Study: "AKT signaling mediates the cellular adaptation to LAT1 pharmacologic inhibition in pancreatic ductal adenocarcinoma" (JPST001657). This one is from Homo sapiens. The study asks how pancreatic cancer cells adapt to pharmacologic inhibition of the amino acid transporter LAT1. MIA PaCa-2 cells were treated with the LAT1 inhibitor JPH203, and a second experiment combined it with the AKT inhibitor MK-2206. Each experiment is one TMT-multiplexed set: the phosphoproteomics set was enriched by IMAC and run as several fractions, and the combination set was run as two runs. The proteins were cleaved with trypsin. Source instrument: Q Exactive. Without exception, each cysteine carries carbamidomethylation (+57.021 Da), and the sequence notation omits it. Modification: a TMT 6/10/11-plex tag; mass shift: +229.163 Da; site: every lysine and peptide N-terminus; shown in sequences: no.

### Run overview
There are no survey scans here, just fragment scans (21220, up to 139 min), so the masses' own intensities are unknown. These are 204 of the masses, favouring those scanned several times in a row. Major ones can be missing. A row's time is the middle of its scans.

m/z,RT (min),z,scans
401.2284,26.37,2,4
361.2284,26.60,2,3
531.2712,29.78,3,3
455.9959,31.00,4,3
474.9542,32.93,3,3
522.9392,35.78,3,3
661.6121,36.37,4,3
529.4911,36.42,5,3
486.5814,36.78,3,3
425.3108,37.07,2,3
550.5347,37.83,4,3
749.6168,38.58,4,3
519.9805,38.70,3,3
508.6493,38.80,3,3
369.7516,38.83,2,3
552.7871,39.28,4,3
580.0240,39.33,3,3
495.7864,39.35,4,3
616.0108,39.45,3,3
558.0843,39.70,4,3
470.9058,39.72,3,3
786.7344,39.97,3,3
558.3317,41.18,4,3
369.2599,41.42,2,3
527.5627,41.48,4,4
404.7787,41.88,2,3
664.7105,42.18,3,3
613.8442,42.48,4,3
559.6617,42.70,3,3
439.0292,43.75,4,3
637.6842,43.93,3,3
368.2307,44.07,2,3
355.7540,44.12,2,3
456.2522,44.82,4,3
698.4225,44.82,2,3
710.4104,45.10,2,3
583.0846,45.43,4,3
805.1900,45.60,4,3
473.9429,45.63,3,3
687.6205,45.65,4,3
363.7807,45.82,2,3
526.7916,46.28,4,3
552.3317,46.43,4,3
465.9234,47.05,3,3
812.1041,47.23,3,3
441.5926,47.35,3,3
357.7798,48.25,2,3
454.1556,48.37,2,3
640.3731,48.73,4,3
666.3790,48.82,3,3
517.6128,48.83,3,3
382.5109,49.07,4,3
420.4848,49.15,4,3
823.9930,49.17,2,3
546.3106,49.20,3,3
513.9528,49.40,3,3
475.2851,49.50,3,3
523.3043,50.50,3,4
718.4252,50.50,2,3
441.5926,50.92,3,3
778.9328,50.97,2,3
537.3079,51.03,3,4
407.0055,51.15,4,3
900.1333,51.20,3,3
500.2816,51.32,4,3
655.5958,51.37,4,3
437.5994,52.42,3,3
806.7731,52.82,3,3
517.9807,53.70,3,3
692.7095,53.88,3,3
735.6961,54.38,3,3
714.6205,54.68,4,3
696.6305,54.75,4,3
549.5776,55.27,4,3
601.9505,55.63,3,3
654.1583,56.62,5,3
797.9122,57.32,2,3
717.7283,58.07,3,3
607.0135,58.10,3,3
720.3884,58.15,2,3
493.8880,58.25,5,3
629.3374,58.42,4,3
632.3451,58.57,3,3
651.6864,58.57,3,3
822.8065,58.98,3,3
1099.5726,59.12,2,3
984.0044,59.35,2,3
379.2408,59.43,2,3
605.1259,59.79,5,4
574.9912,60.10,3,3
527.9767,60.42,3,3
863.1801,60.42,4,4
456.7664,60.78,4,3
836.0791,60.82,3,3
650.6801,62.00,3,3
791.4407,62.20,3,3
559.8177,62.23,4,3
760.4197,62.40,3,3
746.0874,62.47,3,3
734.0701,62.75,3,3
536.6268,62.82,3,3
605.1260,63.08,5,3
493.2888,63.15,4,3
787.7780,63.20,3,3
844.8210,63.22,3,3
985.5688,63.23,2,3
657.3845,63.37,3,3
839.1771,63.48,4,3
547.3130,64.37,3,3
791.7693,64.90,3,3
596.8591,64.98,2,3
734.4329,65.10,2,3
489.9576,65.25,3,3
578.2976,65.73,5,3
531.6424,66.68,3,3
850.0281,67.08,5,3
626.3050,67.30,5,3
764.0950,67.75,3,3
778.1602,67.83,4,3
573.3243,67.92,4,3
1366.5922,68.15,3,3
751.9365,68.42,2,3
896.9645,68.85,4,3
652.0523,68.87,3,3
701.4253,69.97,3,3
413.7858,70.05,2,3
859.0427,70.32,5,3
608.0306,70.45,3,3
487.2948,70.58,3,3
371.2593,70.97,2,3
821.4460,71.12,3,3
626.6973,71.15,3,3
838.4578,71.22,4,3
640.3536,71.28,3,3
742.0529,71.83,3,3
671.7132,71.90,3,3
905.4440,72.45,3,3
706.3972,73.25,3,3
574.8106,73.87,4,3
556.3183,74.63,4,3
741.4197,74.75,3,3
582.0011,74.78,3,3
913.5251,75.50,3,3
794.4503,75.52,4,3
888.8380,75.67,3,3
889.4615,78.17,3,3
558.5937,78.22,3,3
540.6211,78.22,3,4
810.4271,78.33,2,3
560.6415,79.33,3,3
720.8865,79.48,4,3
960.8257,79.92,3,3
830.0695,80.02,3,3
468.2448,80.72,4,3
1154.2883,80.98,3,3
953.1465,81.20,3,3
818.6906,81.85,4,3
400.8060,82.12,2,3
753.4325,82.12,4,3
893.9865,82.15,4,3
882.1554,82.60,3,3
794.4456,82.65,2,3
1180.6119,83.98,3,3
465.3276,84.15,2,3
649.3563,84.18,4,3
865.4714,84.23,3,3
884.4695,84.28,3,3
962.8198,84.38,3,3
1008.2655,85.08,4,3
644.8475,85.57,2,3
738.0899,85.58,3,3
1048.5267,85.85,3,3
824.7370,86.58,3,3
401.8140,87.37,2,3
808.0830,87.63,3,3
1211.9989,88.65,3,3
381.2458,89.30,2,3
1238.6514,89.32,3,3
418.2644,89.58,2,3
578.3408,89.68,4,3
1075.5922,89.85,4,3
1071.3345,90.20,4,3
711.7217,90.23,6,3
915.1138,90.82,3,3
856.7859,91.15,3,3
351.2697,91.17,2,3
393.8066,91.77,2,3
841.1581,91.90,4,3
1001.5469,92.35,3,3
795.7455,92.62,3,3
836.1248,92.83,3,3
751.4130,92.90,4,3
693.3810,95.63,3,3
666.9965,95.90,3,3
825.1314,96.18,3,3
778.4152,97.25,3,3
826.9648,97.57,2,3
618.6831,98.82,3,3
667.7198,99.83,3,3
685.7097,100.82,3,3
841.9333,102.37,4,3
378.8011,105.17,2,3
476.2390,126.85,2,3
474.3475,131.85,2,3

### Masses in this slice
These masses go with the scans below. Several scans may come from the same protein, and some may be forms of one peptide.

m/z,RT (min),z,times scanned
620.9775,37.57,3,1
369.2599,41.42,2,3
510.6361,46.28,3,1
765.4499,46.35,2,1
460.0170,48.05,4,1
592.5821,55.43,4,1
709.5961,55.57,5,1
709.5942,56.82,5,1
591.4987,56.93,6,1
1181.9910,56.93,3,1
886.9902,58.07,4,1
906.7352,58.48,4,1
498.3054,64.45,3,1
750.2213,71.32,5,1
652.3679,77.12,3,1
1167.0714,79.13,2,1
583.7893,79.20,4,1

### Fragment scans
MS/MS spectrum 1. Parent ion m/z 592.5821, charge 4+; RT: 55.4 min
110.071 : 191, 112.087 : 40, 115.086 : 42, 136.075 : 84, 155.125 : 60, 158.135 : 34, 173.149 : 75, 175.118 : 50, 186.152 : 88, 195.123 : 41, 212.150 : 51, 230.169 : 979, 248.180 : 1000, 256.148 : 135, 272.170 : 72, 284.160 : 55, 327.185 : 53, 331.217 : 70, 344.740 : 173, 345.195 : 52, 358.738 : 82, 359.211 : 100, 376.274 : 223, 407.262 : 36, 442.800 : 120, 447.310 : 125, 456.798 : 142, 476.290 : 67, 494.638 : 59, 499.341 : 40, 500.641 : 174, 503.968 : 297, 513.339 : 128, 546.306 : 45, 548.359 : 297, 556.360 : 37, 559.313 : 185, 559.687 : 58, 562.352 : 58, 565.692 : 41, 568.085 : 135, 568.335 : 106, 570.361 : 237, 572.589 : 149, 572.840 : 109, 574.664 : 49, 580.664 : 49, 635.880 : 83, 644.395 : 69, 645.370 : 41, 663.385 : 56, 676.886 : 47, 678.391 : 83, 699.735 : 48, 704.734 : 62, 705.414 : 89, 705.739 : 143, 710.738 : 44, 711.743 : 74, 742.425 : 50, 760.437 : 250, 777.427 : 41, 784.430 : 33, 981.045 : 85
Likeliest peptide: EKPVLNMRT[Phospho]PDTAK
Assignment confidence: very high
Source protein: Chromatin assembly factor 1 subunit B (CHAF1B, Q13112)
Peak assignments: 230.169 cleaved tag | 548.359 y3 | 760.437 y5 | 570.361 b6^2 | 376.274 y1 | 456.798 b4^2 | 568.085 p-H3PO4^4 | 513.339 b5^2 | 447.310 y2 | 568.335 p-H3PO4^4 13C | 359.211 b1 | 705.414 b8-NH3^2 | 635.880 b7^2 | 358.738 b2^2 | 331.217 a1 | 476.290 b8^3 | 663.385 y4 | 742.425 y5-H2O | 645.370 y4-H2O | 777.427 y12-H3PO4^2 | 112.087 immonium R-NH3 | 407.262 b3^2

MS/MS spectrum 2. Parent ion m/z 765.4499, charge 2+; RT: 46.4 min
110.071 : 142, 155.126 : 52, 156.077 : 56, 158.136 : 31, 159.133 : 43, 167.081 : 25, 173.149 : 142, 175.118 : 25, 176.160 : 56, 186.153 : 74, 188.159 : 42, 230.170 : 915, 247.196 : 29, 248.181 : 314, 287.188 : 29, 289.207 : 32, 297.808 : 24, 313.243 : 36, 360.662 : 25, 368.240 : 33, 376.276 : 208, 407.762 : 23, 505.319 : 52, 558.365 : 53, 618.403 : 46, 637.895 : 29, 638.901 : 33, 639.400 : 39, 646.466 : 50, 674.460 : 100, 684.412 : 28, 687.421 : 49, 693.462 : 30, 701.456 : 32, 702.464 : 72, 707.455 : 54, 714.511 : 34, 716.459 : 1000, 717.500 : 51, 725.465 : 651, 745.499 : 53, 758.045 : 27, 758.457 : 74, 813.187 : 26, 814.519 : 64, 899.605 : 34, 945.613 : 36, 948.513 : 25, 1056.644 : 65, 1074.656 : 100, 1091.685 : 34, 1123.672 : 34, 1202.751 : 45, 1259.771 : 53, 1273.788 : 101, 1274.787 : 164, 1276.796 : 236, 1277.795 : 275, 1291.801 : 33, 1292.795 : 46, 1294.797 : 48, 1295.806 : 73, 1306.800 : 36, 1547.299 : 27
Likeliest peptide: SKAS[Phospho]LEK
Assignment confidence: very high
Source protein: Monocarboxylate transporter 1 (SLC16A1, P53985)
Peak assignments: 716.459 p-H3PO4^2 | 230.170 cleaved tag | 376.276 y1 | 674.460 b2 | 758.457 y5-H3PO4 | 1056.644 b6-H3PO4 | 814.519 b4-H3PO4 | 745.499 b3 | 558.365 y6-H3PO4^2 | 505.319 y2 | 717.500 a3 | 646.466 a2 | 687.421 y4-H3PO4 | 618.403 y3 | 289.207 a1 | 407.762 b4-H3PO4^2

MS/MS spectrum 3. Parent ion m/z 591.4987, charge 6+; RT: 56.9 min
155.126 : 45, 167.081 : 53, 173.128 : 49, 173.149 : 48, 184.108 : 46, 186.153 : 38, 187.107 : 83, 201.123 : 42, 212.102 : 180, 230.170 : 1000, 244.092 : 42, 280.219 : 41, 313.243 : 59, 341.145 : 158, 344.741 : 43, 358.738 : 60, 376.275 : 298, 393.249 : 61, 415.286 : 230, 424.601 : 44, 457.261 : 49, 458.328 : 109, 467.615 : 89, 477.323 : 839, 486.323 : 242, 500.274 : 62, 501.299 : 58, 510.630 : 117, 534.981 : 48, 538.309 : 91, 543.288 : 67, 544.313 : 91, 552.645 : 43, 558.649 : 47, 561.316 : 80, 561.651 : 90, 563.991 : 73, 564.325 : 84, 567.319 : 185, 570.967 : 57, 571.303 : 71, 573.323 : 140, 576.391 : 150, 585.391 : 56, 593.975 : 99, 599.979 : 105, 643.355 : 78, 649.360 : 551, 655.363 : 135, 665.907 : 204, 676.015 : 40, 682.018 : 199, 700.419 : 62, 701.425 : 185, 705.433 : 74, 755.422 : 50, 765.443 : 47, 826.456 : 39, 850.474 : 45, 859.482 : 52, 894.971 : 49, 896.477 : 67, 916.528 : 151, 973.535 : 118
Likeliest peptide: KES[Phospho]KEEETSIDVAGKPNEVTK
Assignment confidence: high
Next best: KESKEEETS[Phospho]IDVAGKPNEVTK (very low)
Source protein: Monocarboxylate transporter 1 (SLC16A1, P53985)
Peak assignments (best match): 230.170 cleaved tag | 477.323 y2 | 376.275 y1 | 486.323 internal AGK | 665.907 y8^2 | 682.018 b11^3 | 701.425 y9^2 | 341.145 internal PNE | 916.528 y6 | 576.391 y3 | 973.535 b11-H3PO4^2 | 705.433 y4 | 543.288 b7^3 | 500.274 b6^3 | 393.249 b3-H3PO4^2 | 358.738 b2^2 | 585.391 internal VAGK | 859.482 b9-H3PO4^2 | 457.261 b5^3 | 765.443 b7-H3PO4^2

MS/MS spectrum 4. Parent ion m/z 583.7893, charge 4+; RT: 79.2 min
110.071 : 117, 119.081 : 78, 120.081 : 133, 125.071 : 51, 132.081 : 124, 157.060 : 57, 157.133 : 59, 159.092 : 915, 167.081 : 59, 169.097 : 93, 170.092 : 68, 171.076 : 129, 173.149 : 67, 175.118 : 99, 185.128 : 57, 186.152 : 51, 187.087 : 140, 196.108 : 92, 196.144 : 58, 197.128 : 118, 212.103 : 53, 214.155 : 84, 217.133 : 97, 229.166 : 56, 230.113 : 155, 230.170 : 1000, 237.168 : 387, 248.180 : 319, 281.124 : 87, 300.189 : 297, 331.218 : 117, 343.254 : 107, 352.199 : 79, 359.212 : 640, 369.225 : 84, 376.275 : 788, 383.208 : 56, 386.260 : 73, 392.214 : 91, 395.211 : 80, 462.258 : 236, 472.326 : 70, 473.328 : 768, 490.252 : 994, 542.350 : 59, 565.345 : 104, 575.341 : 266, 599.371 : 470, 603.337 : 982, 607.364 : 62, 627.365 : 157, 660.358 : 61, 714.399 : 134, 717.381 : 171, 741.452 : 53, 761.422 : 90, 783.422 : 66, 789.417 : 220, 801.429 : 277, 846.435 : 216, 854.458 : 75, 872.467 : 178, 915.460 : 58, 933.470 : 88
Likeliest peptide: EMLWGSSTQLASDGS[Phospho]PK
Assignment confidence: very high
Source protein: Dedicator of cytokinesis protein 11 (DOCK11, Q5JSL3)
Peak assignments: 230.170 cleaved tag | 490.252 b2 | 603.337 b3 | 159.092 immonium W | 376.275 y1 | 473.328 y2 | 359.212 b1 | 599.371 y4-H3PO4 | 237.168 y2^2 | 300.189 y4-H3PO4^2 | 801.429 y6-H3PO4 | 575.341 a3 | 462.258 a2 | 789.417 b4 | 846.435 b5 | 872.467 y7-H3PO4 | 230.113 internal TQ | 714.399 y5-H3PO4 | 331.218 a1 | 761.422 a4 | 933.470 b6 | 157.133 internal LA-CO | 542.350 y3-H3PO4 | 915.460 b6-H2O | 185.128 internal LA | 212.103 internal TQ-H2O

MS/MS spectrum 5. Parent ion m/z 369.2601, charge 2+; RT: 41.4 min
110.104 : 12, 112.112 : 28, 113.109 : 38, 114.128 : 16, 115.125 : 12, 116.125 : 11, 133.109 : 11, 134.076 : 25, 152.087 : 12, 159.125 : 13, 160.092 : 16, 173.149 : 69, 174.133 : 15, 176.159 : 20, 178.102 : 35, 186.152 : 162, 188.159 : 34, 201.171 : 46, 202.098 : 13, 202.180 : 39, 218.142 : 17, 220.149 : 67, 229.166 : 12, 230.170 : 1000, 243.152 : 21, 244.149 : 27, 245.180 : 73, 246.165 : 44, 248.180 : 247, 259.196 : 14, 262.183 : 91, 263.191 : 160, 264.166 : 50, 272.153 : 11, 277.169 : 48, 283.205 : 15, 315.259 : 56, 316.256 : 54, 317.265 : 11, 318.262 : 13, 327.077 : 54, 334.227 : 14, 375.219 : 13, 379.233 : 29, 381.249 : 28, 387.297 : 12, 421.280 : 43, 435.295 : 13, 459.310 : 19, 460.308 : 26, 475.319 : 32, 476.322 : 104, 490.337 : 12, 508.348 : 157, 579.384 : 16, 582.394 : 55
Likeliest peptide: unidentified

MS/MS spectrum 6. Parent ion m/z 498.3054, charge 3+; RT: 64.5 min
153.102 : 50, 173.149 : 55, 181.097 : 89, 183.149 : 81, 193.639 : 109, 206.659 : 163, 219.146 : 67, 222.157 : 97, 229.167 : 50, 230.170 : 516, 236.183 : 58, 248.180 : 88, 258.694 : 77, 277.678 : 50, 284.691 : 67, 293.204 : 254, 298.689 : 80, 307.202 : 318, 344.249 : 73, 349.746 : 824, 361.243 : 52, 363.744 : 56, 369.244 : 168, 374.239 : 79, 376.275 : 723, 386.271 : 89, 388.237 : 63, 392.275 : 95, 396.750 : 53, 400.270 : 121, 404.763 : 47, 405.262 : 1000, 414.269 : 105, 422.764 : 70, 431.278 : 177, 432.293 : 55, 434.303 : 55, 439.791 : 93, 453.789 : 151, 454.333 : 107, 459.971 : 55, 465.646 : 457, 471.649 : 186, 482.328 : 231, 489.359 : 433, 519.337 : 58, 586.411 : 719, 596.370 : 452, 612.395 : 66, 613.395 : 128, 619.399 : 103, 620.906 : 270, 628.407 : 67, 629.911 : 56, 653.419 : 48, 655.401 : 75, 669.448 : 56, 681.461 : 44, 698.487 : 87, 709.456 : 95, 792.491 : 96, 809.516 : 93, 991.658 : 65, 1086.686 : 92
Likeliest peptide: RINLT[Phospho]PLK
Assignment confidence: very high
Source protein: Chromatin assembly factor 1 subunit B (CHAF1B, Q13112)
Peak assignments: 405.262 b5-H3PO4^2 | 376.275 y1 | 586.411 y3 | 230.170 cleaved tag | 465.646 p-H3PO4^3 | 596.370 b3-NH3 | 489.359 y2 | 307.202 b3^2 | 482.328 b2-NH3 | 453.789 b6-H3PO4^2 | 613.395 b3 | 193.639 b1^2 | 709.456 b4-NH3 | 809.516 b5-H3PO4 | 386.271 b1 | 298.689 b3-NH3^2 | 363.744 b4^2 | 669.448 y4-H3PO4

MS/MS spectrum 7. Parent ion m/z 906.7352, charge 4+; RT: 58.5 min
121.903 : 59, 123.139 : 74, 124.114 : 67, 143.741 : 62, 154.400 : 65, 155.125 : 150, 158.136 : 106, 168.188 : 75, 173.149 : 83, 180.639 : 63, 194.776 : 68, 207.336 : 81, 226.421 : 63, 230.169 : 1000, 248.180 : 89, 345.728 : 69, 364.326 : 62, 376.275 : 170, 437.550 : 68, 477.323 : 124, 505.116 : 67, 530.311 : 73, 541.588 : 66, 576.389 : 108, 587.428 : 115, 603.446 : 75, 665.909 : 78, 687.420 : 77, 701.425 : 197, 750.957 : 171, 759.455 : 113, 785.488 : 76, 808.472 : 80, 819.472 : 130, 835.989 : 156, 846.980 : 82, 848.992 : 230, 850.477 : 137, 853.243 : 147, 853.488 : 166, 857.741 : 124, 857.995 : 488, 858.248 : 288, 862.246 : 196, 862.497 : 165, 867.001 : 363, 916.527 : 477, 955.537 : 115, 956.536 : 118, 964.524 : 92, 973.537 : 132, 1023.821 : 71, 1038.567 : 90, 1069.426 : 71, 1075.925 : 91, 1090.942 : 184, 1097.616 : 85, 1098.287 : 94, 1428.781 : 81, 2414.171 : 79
Likeliest peptide: KES[Phospho]KEEETS[Phospho]IDVAGKPNEVTK
Assignment confidence: low
Next best: KES[Phospho]KEEET[Phospho]SIDVAGKPNEVTK (low); KESKEEET[Phospho]S[Phospho]IDVAGKPNEVTK (very low)
Source protein: Monocarboxylate transporter 1 (SLC16A1, P53985)
Peak assignments (best match): 230.169 cleaved tag | 916.527 y6 | 701.425 y9^2 | 750.957 y10^2 | 376.275 y1 | 819.472 y5 | 477.323 y2 | 587.428 b1 | 576.389 y3 | 808.472 y11^2 | 665.909 y8^2 | 687.420 y4-H2O | 785.488 b3-H3PO4

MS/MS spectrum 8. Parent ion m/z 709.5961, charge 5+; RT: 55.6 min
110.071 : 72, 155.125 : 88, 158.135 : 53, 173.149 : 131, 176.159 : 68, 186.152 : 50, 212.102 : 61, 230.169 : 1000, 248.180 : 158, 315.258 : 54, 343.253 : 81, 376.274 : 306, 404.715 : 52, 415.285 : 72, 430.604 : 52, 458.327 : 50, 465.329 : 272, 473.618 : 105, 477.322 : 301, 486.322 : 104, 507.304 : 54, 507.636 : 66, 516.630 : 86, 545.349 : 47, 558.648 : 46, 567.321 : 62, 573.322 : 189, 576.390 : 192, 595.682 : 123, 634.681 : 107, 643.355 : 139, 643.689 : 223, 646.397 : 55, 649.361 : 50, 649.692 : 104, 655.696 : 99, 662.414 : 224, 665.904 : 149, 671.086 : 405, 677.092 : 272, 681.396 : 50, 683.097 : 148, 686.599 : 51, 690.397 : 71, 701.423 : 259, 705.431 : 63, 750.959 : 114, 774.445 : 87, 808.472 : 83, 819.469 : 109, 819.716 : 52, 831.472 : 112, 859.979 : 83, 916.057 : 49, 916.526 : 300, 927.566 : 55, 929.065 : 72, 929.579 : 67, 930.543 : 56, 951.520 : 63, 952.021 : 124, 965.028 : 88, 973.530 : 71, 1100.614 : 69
The same neutral mass as scan 3, in a different charge state. A modification may sit on another residue here, which would move the fragments between the two sites. Recurring here: that scan's y1, y2, y3, y4, y6, y8^2 and y9^2.
Likeliest peptide: KESKEEETS[Phospho]IDVAGKPNEVTK
Assignment confidence: low
Next best: KESKEEET[Phospho]SIDVAGKPNEVTK (very low)
Source protein: Monocarboxylate transporter 1 (SLC16A1, P53985)
Peak assignments (best match): 230.169 cleaved tag | 376.274 y1 | 477.322 y2 | 916.526 y6 | 701.423 y9^2 | 576.390 y3 | 665.904 y8^2 | 750.959 y10^2 | 819.469 y5 | 473.618 b6^3 | 486.322 internal AGK | 774.445 b7^2 | 516.630 b7^3 | 808.472 y11^2 | 973.530 b11-H3PO4^2 | 705.431 y4 | 430.604 b5^3

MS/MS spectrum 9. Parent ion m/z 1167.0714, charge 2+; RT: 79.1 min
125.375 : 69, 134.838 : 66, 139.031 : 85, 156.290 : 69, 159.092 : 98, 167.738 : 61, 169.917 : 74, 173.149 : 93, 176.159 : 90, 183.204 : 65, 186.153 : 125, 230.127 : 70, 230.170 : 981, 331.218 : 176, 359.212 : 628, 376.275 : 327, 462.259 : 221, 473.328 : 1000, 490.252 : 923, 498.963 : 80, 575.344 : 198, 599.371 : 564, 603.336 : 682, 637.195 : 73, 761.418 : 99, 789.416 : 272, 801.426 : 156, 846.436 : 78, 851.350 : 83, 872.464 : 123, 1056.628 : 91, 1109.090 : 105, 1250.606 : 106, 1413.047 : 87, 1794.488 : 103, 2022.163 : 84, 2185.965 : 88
Likeliest peptide: EMLWGSSTQLASDGS[Phospho]PK isolated at M+1
Assignment confidence: high
Source protein: Dedicator of cytokinesis protein 11 (DOCK11, Q5JSL3)
Peak assignments: 473.328 y2 | 230.170 cleaved tag | 490.252 b2 | 603.336 b3 | 359.212 b1 | 599.371 y4-H3PO4 | 376.275 y1 | 789.416 b4 | 462.259 a2 | 575.344 a3 | 331.218 a1 | 801.426 y6-H3PO4 | 872.464 y7-H3PO4 | 761.418 a4 | 159.092 immonium W | 846.436 b5

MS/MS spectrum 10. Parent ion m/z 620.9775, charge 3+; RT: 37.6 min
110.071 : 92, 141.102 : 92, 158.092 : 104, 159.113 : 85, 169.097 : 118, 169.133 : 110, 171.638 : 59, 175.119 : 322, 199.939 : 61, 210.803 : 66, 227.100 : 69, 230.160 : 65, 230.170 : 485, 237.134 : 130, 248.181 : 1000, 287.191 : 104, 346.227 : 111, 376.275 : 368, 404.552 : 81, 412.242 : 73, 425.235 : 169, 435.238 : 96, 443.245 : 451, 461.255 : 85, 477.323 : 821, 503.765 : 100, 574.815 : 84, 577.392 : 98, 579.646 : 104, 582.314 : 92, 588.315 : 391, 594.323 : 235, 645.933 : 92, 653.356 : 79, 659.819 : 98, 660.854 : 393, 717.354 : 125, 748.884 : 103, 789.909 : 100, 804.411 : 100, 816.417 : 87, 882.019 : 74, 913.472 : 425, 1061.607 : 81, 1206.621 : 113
Likeliest peptide: GSS[Phospho]PGPRPVEGTPASR
Assignment confidence: moderate
Next best: GS[Phospho]SPGPRPVEGTPASR (very low)
Source protein: Chromatin assembly factor 1 subunit B (CHAF1B, Q13112)
Peak assignments (best match): 230.170 cleaved tag | 443.245 b3-H3PO4 | 913.472 y9 | 660.854 y13^2 | 588.315 y6 | 175.119 y1 | 717.354 y7 | 1206.621 y12-NH3 | 346.227 a2 | 158.092 y1-NH3 | 287.191 b1 | 816.417 y8 | 574.815 y11-H2O^2

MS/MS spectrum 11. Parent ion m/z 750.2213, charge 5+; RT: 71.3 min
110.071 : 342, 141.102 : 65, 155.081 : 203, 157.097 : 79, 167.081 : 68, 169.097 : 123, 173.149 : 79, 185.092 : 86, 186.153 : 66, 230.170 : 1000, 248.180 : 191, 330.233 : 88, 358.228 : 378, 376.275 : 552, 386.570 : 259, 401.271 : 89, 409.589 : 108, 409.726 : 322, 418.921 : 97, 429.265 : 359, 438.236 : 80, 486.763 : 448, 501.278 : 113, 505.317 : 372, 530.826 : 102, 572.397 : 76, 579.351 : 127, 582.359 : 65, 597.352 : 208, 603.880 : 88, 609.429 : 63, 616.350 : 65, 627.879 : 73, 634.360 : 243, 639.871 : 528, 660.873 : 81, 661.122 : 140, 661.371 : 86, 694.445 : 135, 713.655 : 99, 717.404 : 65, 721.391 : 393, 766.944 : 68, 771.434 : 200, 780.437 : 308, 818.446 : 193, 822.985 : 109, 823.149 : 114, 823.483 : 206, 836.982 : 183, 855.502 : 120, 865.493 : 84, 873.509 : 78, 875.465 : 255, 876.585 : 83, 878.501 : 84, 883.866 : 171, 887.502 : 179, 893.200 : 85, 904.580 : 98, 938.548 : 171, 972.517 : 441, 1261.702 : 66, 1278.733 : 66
Likeliest peptide: QAPAPTVIRDPPSITPAVKS[Phospho]PLPGPSEEK
Assignment confidence: moderate
Next best: QAPAPTVIRDPPSIT[Phospho]PAVKSPLPGPSEEK (very low)
Source protein: Chromatin assembly factor 1 subunit B (CHAF1B, Q13112)
Peak assignments (best match): 230.170 cleaved tag | 376.275 y1 | 639.871 b10^2 | 486.763 y7^2 | 972.517 y7 | 721.391 y4 | 358.228 b1 | 505.317 y2 | 429.265 b2 | 409.726 y5^2 | 780.437 b13^2 | 875.465 y6 | 634.360 y3 | 597.352 b4 | 155.081 internal PG | 771.434 b13-H2O^2 | 818.446 y5 | 836.982 b14^2 | 887.502 b15^2 | 938.548 y14-H3PO4^2 | 579.351 internal PAPTVI | 169.097 internal AP | 401.271 a2 | 330.233 a1 | 185.092 internal PS | 878.501 b15-H2O^2 | 438.236 y6^2 | 157.097 internal PS-CO | 167.081 internal PS-H2O | 1261.702 b10-NH3 | 1278.733 b10 | 582.359 b9^2 | 616.350 y3-H2O | 141.102 internal AP-CO

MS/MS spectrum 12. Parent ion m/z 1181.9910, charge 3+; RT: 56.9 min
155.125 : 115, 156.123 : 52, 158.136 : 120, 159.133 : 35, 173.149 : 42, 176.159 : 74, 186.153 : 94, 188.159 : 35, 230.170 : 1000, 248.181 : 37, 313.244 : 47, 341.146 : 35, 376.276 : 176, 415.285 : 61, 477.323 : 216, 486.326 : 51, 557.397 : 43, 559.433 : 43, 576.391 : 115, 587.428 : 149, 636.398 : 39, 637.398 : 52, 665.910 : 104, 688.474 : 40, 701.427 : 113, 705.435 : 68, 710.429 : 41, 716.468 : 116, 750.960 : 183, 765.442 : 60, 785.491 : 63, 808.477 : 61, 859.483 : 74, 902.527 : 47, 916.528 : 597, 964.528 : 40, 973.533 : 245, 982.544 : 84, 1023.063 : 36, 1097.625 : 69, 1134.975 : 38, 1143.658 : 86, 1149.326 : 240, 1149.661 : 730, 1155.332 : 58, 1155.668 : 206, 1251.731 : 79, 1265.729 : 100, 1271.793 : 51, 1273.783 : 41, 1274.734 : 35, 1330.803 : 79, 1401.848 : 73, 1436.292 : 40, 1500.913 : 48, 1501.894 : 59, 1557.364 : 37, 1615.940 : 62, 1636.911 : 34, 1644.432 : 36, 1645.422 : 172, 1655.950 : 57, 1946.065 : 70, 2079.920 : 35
The same neutral mass as scan 3, in a different charge state and at about the same time. Recurring here: that scan's y1, y2, y3, y4, y6, y8^2 and y9^2.
Likeliest peptide: KES[Phospho]KEEETSIDVAGKPNEVTK
Assignment confidence: very high
Source protein: Monocarboxylate transporter 1 (SLC16A1, P53985)
Peak assignments: 230.170 cleaved tag | 1149.661 p-H3PO4^3 13C | 916.528 y6 | 973.533 b11-H3PO4^2 | 1149.326 p-H3PO4^3 | 477.323 y2 | 750.960 y10^2 | 376.276 y1 | 587.428 b1 | 716.468 b2 | 576.391 y3 | 701.427 y9^2 | 665.910 y8^2 | 1265.729 b15-H3PO4^2 | 1330.803 y8 | 859.483 b9-H3PO4^2 | 1401.848 y9 | 1946.065 b11-H3PO4 | 705.435 y4 | 785.491 b3-H3PO4 | 1615.940 y11 | 808.477 y11^2 | 415.285 internal GK | 765.442 b7-H3PO4^2 | 637.398 y7^2 | 486.326 internal AGK | 1271.793 b5-H3PO4 | 1500.913 y10 | 559.433 a1 | 1273.783 y7 | 688.474 a2 | 636.398 b5-H3PO4^2 | 1023.063 b12-H3PO4^2 | 341.146 internal PNE

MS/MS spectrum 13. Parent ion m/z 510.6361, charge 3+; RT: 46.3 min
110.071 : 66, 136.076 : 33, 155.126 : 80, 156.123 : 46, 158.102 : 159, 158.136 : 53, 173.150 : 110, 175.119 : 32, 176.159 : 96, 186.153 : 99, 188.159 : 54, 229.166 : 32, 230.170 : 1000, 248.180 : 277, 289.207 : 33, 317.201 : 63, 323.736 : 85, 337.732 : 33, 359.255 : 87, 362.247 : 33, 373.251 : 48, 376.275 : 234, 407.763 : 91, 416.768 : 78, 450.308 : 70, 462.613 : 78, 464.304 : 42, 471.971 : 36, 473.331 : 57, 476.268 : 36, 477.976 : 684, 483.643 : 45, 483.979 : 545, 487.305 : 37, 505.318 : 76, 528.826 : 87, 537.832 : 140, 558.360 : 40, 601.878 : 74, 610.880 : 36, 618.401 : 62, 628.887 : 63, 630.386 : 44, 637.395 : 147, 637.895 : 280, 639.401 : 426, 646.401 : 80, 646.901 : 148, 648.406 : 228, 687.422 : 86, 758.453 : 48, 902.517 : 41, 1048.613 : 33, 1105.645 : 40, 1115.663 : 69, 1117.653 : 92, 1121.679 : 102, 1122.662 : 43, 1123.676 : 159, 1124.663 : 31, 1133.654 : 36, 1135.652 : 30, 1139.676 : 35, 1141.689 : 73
Same neutral mass as scan 2, at another charge and at about the same time. Shared peaks include that scan's y1, y2 and y3.
Likeliest peptide: SKAS[Phospho]LEK
Assignment confidence: very high
Source protein: Monocarboxylate transporter 1 (SLC16A1, P53985)
Peak assignments: 230.170 cleaved tag | 477.976 p-H3PO4^3 | 376.275 y1 | 407.763 b4-H3PO4^2 | 528.826 b6-H3PO4^2 | 687.422 y4-H3PO4 | 505.318 y2 | 317.201 b1 | 618.401 y3 | 373.251 b3^2 | 758.453 y5-H3PO4 | 464.304 b5-H3PO4^2 | 558.360 y6-H3PO4^2 | 487.305 y2-H2O | 337.732 b2^2 | 289.207 a1

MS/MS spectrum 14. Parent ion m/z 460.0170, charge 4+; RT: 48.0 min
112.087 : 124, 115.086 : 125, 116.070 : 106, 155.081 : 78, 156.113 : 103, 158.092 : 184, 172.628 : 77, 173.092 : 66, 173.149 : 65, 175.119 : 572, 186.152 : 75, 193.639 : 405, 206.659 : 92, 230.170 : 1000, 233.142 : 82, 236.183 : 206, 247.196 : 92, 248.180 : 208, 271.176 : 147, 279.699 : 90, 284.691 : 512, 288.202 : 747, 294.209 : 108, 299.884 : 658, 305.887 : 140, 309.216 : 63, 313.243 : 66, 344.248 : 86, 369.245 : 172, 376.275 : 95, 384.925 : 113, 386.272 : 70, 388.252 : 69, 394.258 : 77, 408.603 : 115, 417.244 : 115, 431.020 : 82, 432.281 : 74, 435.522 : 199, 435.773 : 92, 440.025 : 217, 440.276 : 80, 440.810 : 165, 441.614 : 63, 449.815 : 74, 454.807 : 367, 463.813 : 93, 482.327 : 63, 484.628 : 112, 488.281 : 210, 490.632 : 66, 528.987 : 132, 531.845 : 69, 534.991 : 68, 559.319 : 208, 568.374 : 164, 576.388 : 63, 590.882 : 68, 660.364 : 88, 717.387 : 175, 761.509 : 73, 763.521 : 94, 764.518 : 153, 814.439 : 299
Likeliest peptide: RLS[Phospho]KPGTAAELR
Assignment confidence: very high
Source protein: Dedicator of cytokinesis protein 11 (DOCK11, Q5JSL3)
Peak assignments: 230.170 cleaved tag | 288.202 y2 | 175.119 y1 | 284.691 b3-H3PO4^2 | 193.639 b1^2 | 814.439 y8 | 488.281 y4 | 559.319 y5 | 435.522 p-H3PO4^4 | 158.092 y1-NH3 | 717.387 y7 | 568.374 b3-H3PO4 | 271.176 y2-NH3 | 112.087 immonium R-NH3 | 417.244 y3 | 435.773 p-H3PO4^4 13C | 660.364 y6 | 386.272 b1 | 590.882 b7-H3PO4^2 | 482.327 b2-NH3

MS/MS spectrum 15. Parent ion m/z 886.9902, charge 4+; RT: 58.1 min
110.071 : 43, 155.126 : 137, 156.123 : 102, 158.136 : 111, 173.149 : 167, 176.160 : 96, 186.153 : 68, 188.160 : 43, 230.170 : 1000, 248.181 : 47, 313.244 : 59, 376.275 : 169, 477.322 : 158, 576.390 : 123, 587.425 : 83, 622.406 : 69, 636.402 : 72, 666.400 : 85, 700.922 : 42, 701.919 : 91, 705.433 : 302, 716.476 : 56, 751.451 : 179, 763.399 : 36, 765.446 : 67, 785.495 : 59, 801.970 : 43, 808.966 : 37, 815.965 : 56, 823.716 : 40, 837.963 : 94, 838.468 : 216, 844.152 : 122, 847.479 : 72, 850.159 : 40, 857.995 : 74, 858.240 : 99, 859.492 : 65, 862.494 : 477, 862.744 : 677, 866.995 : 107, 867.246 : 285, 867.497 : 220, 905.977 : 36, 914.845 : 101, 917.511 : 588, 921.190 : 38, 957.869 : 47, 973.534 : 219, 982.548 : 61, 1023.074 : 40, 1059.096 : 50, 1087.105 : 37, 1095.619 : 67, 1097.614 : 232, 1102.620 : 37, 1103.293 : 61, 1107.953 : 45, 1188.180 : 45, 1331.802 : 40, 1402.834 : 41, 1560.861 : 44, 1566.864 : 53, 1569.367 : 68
Compared with scan 12, the neutral mass is about 0.98 Da heavier. The peaks in common include that scan's b1, b2, y1, y2, y3 and y4. Moved by the same mass, divided by the ion's charge: scan 12's y6 to 917.511, y8 to 1331.802, y8^2 to 666.400, y9 to 1402.834, y9^2 to 701.919.
Likeliest peptide: KESKEEETS[Phospho]IDVAGKPN[Deamidated]EVTK
Assignment confidence: high
Source protein: Monocarboxylate transporter 1 (SLC16A1, P53985)
Peak assignments: 230.170 cleaved tag | 862.744 p-H3PO4^4 13C | 917.511 y6 | 862.494 p-H3PO4^4 | 705.433 y4 | 973.534 b11-H3PO4^2 | 751.451 y10^2 | 376.275 y1 | 477.322 y2 | 576.390 y3 | 701.919 y9^2 | 666.400 y8^2 | 587.425 b1 | 636.402 b5-H2O^2 | 765.446 b7-H2O^2 | 785.495 b3-H2O | 716.476 b2 | 815.965 b8-H2O^2 | 700.922 b6-H2O^2 | 1402.834 y9 | 1023.074 b12-H3PO4^2 | 1331.802 y8 | 808.966 y11^2 | 1087.105 b14-H3PO4^2

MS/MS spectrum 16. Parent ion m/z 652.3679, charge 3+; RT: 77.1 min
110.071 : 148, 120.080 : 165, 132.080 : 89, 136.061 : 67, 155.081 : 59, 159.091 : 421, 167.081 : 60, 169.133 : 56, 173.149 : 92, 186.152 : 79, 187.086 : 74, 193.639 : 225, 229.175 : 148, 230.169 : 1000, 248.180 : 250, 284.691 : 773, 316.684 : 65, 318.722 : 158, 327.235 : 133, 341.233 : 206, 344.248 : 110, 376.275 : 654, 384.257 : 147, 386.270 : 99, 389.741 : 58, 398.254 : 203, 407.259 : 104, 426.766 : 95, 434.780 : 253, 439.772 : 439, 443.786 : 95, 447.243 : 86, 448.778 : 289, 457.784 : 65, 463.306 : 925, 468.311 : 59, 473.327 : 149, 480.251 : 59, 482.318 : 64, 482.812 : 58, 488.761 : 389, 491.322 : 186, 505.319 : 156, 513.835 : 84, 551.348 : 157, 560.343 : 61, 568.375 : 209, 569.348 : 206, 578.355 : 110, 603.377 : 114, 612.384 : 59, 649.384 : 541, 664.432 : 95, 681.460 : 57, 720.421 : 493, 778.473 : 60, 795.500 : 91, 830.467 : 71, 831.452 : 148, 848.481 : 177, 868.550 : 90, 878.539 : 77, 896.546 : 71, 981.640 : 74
Likeliest peptide: RVT[Phospho]LNTLQAWSK
Assignment confidence: very high
Source protein: Chromatin assembly factor 1 subunit B (CHAF1B, Q13112)
Peak assignments: 230.169 cleaved tag | 463.306 y2 | 284.691 b3-H3PO4^2 | 376.275 y1 | 649.384 y3 | 720.421 y4 | 159.091 immonium W | 488.761 b6-H2O^2 | 448.778 b6-H3PO4^2 | 193.639 b1^2 | 568.375 b3-H3PO4 | 341.233 b4-H3PO4^2 | 569.348 b8-H3PO4^2 | 398.254 b5-H3PO4^2 | 848.481 y5 | 505.319 b7-H3PO4^2 | 831.452 y5-NH3 | 386.270 b1 | 795.500 b5-H3PO4 | 447.243 b5^2 | 896.546 b6-H3PO4 | 830.467 y5-H2O | 316.684 y3-NH3^2 | 468.311 b2-NH3 | 681.460 b4-H3PO4

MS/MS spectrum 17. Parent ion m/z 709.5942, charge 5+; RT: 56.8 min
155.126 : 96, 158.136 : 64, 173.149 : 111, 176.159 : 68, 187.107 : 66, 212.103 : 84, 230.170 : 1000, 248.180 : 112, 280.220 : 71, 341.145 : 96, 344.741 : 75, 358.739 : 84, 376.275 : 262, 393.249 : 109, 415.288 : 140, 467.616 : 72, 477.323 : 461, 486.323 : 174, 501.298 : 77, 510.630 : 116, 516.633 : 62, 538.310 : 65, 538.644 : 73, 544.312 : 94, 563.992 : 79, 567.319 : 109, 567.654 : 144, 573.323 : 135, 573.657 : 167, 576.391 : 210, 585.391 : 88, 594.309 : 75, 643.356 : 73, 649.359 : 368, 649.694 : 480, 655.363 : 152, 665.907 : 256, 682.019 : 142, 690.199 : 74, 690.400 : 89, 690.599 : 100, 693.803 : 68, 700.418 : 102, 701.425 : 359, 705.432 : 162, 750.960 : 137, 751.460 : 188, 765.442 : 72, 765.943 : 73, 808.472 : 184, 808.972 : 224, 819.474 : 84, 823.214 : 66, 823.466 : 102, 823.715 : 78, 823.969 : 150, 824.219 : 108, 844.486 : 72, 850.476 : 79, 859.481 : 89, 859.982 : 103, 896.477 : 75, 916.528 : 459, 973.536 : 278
Same neutral mass as scan 3, in a different charge state and at about the same time. Shared peaks include that scan's b11^3, y1, y2, y3, y4, y6, y8^2 and y9^2.
Likeliest peptide: KES[Phospho]KEEETSIDVAGKPNEVTK
Assignment confidence: high
Source protein: Monocarboxylate transporter 1 (SLC16A1, P53985)
Peak assignments: 230.170 cleaved tag | 477.323 y2 | 916.528 y6 | 701.425 y9^2 | 973.536 b11-H3PO4^2 | 376.275 y1 | 665.907 y8^2 | 808.972 y11^2 13C | 576.391 y3 | 751.460 y10^2 13C | 808.472 y11^2 | 486.323 internal AGK | 705.432 y4 | 682.019 b11^3 | 750.960 y10^2 | 393.249 b3-H3PO4^2 | 859.982 b9-H3PO4^2 13C | 341.145 internal PNE | 859.481 b9-H3PO4^2 | 585.391 internal VAGK | 358.739 b2^2 | 819.474 y5 | 765.943 b7-H3PO4^2 13C | 765.442 b7-H3PO4^2

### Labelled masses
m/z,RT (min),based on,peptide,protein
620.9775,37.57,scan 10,GSS[Phospho]PGPRPVEGTPASR (site uncertain),CHAF1B
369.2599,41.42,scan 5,not assigned,-
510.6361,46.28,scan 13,SKAS[Phospho]LEK,SLC16A1
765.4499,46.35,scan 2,SKAS[Phospho]LEK,SLC16A1
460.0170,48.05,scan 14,RLS[Phospho]KPGTAAELR,DOCK11
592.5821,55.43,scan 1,EKPVLNMRT[Phospho]PDTAK,CHAF1B
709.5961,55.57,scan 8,KESKEEETS[Phospho]IDVAGKPNEVTK (site uncertain),SLC16A1
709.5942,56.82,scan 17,KES[Phospho]KEEETSIDVAGKPNEVTK,SLC16A1
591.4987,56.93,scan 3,KES[Phospho]KEEETSIDVAGKPNEVTK (site uncertain),SLC16A1
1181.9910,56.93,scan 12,KES[Phospho]KEEETSIDVAGKPNEVTK,SLC16A1
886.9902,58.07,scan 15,KESKEEETS[Phospho]IDVAGKPN[Deamidated]EVTK,SLC16A1
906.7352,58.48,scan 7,KES[Phospho]KEEETS[Phospho]IDVAGKPNEVTK (site uncertain),SLC16A1
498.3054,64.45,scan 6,RINLT[Phospho]PLK,CHAF1B
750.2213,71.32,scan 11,QAPAPTVIRDPPSITPAVKS[Phospho]PLPGPSEEK (site uncertain),CHAF1B
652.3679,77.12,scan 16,RVT[Phospho]LNTLQAWSK,CHAF1B
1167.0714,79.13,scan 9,EMLWGSSTQLASDGS[Phospho]PK isolated at M+1,DOCK11
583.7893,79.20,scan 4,EMLWGSSTQLASDGS[Phospho]PK,DOCK11

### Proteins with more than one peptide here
- Scans 1, 6, 10, 11 and 16: 5 peptides of Chromatin assembly factor 1 subunit B (CHAF1B, Q13112). These scans cover residues 386-399, 408-423, 439-467, 483-494 and 499-506 of its 559 residues.
- Scans 2, 3, 7, 8, 12, 13, 15 and 17: 2 peptides of Monocarboxylate transporter 1 (SLC16A1, P53985). These scans cover residues 210-216 and 459-479 of its 500 residues.
- Scans 4, 9 and 14: 2 peptides of Dedicator of cytokinesis protein 11 (DOCK11, Q5JSL3). These scans cover residues 10-21 and 426-442 of its 2073 residues.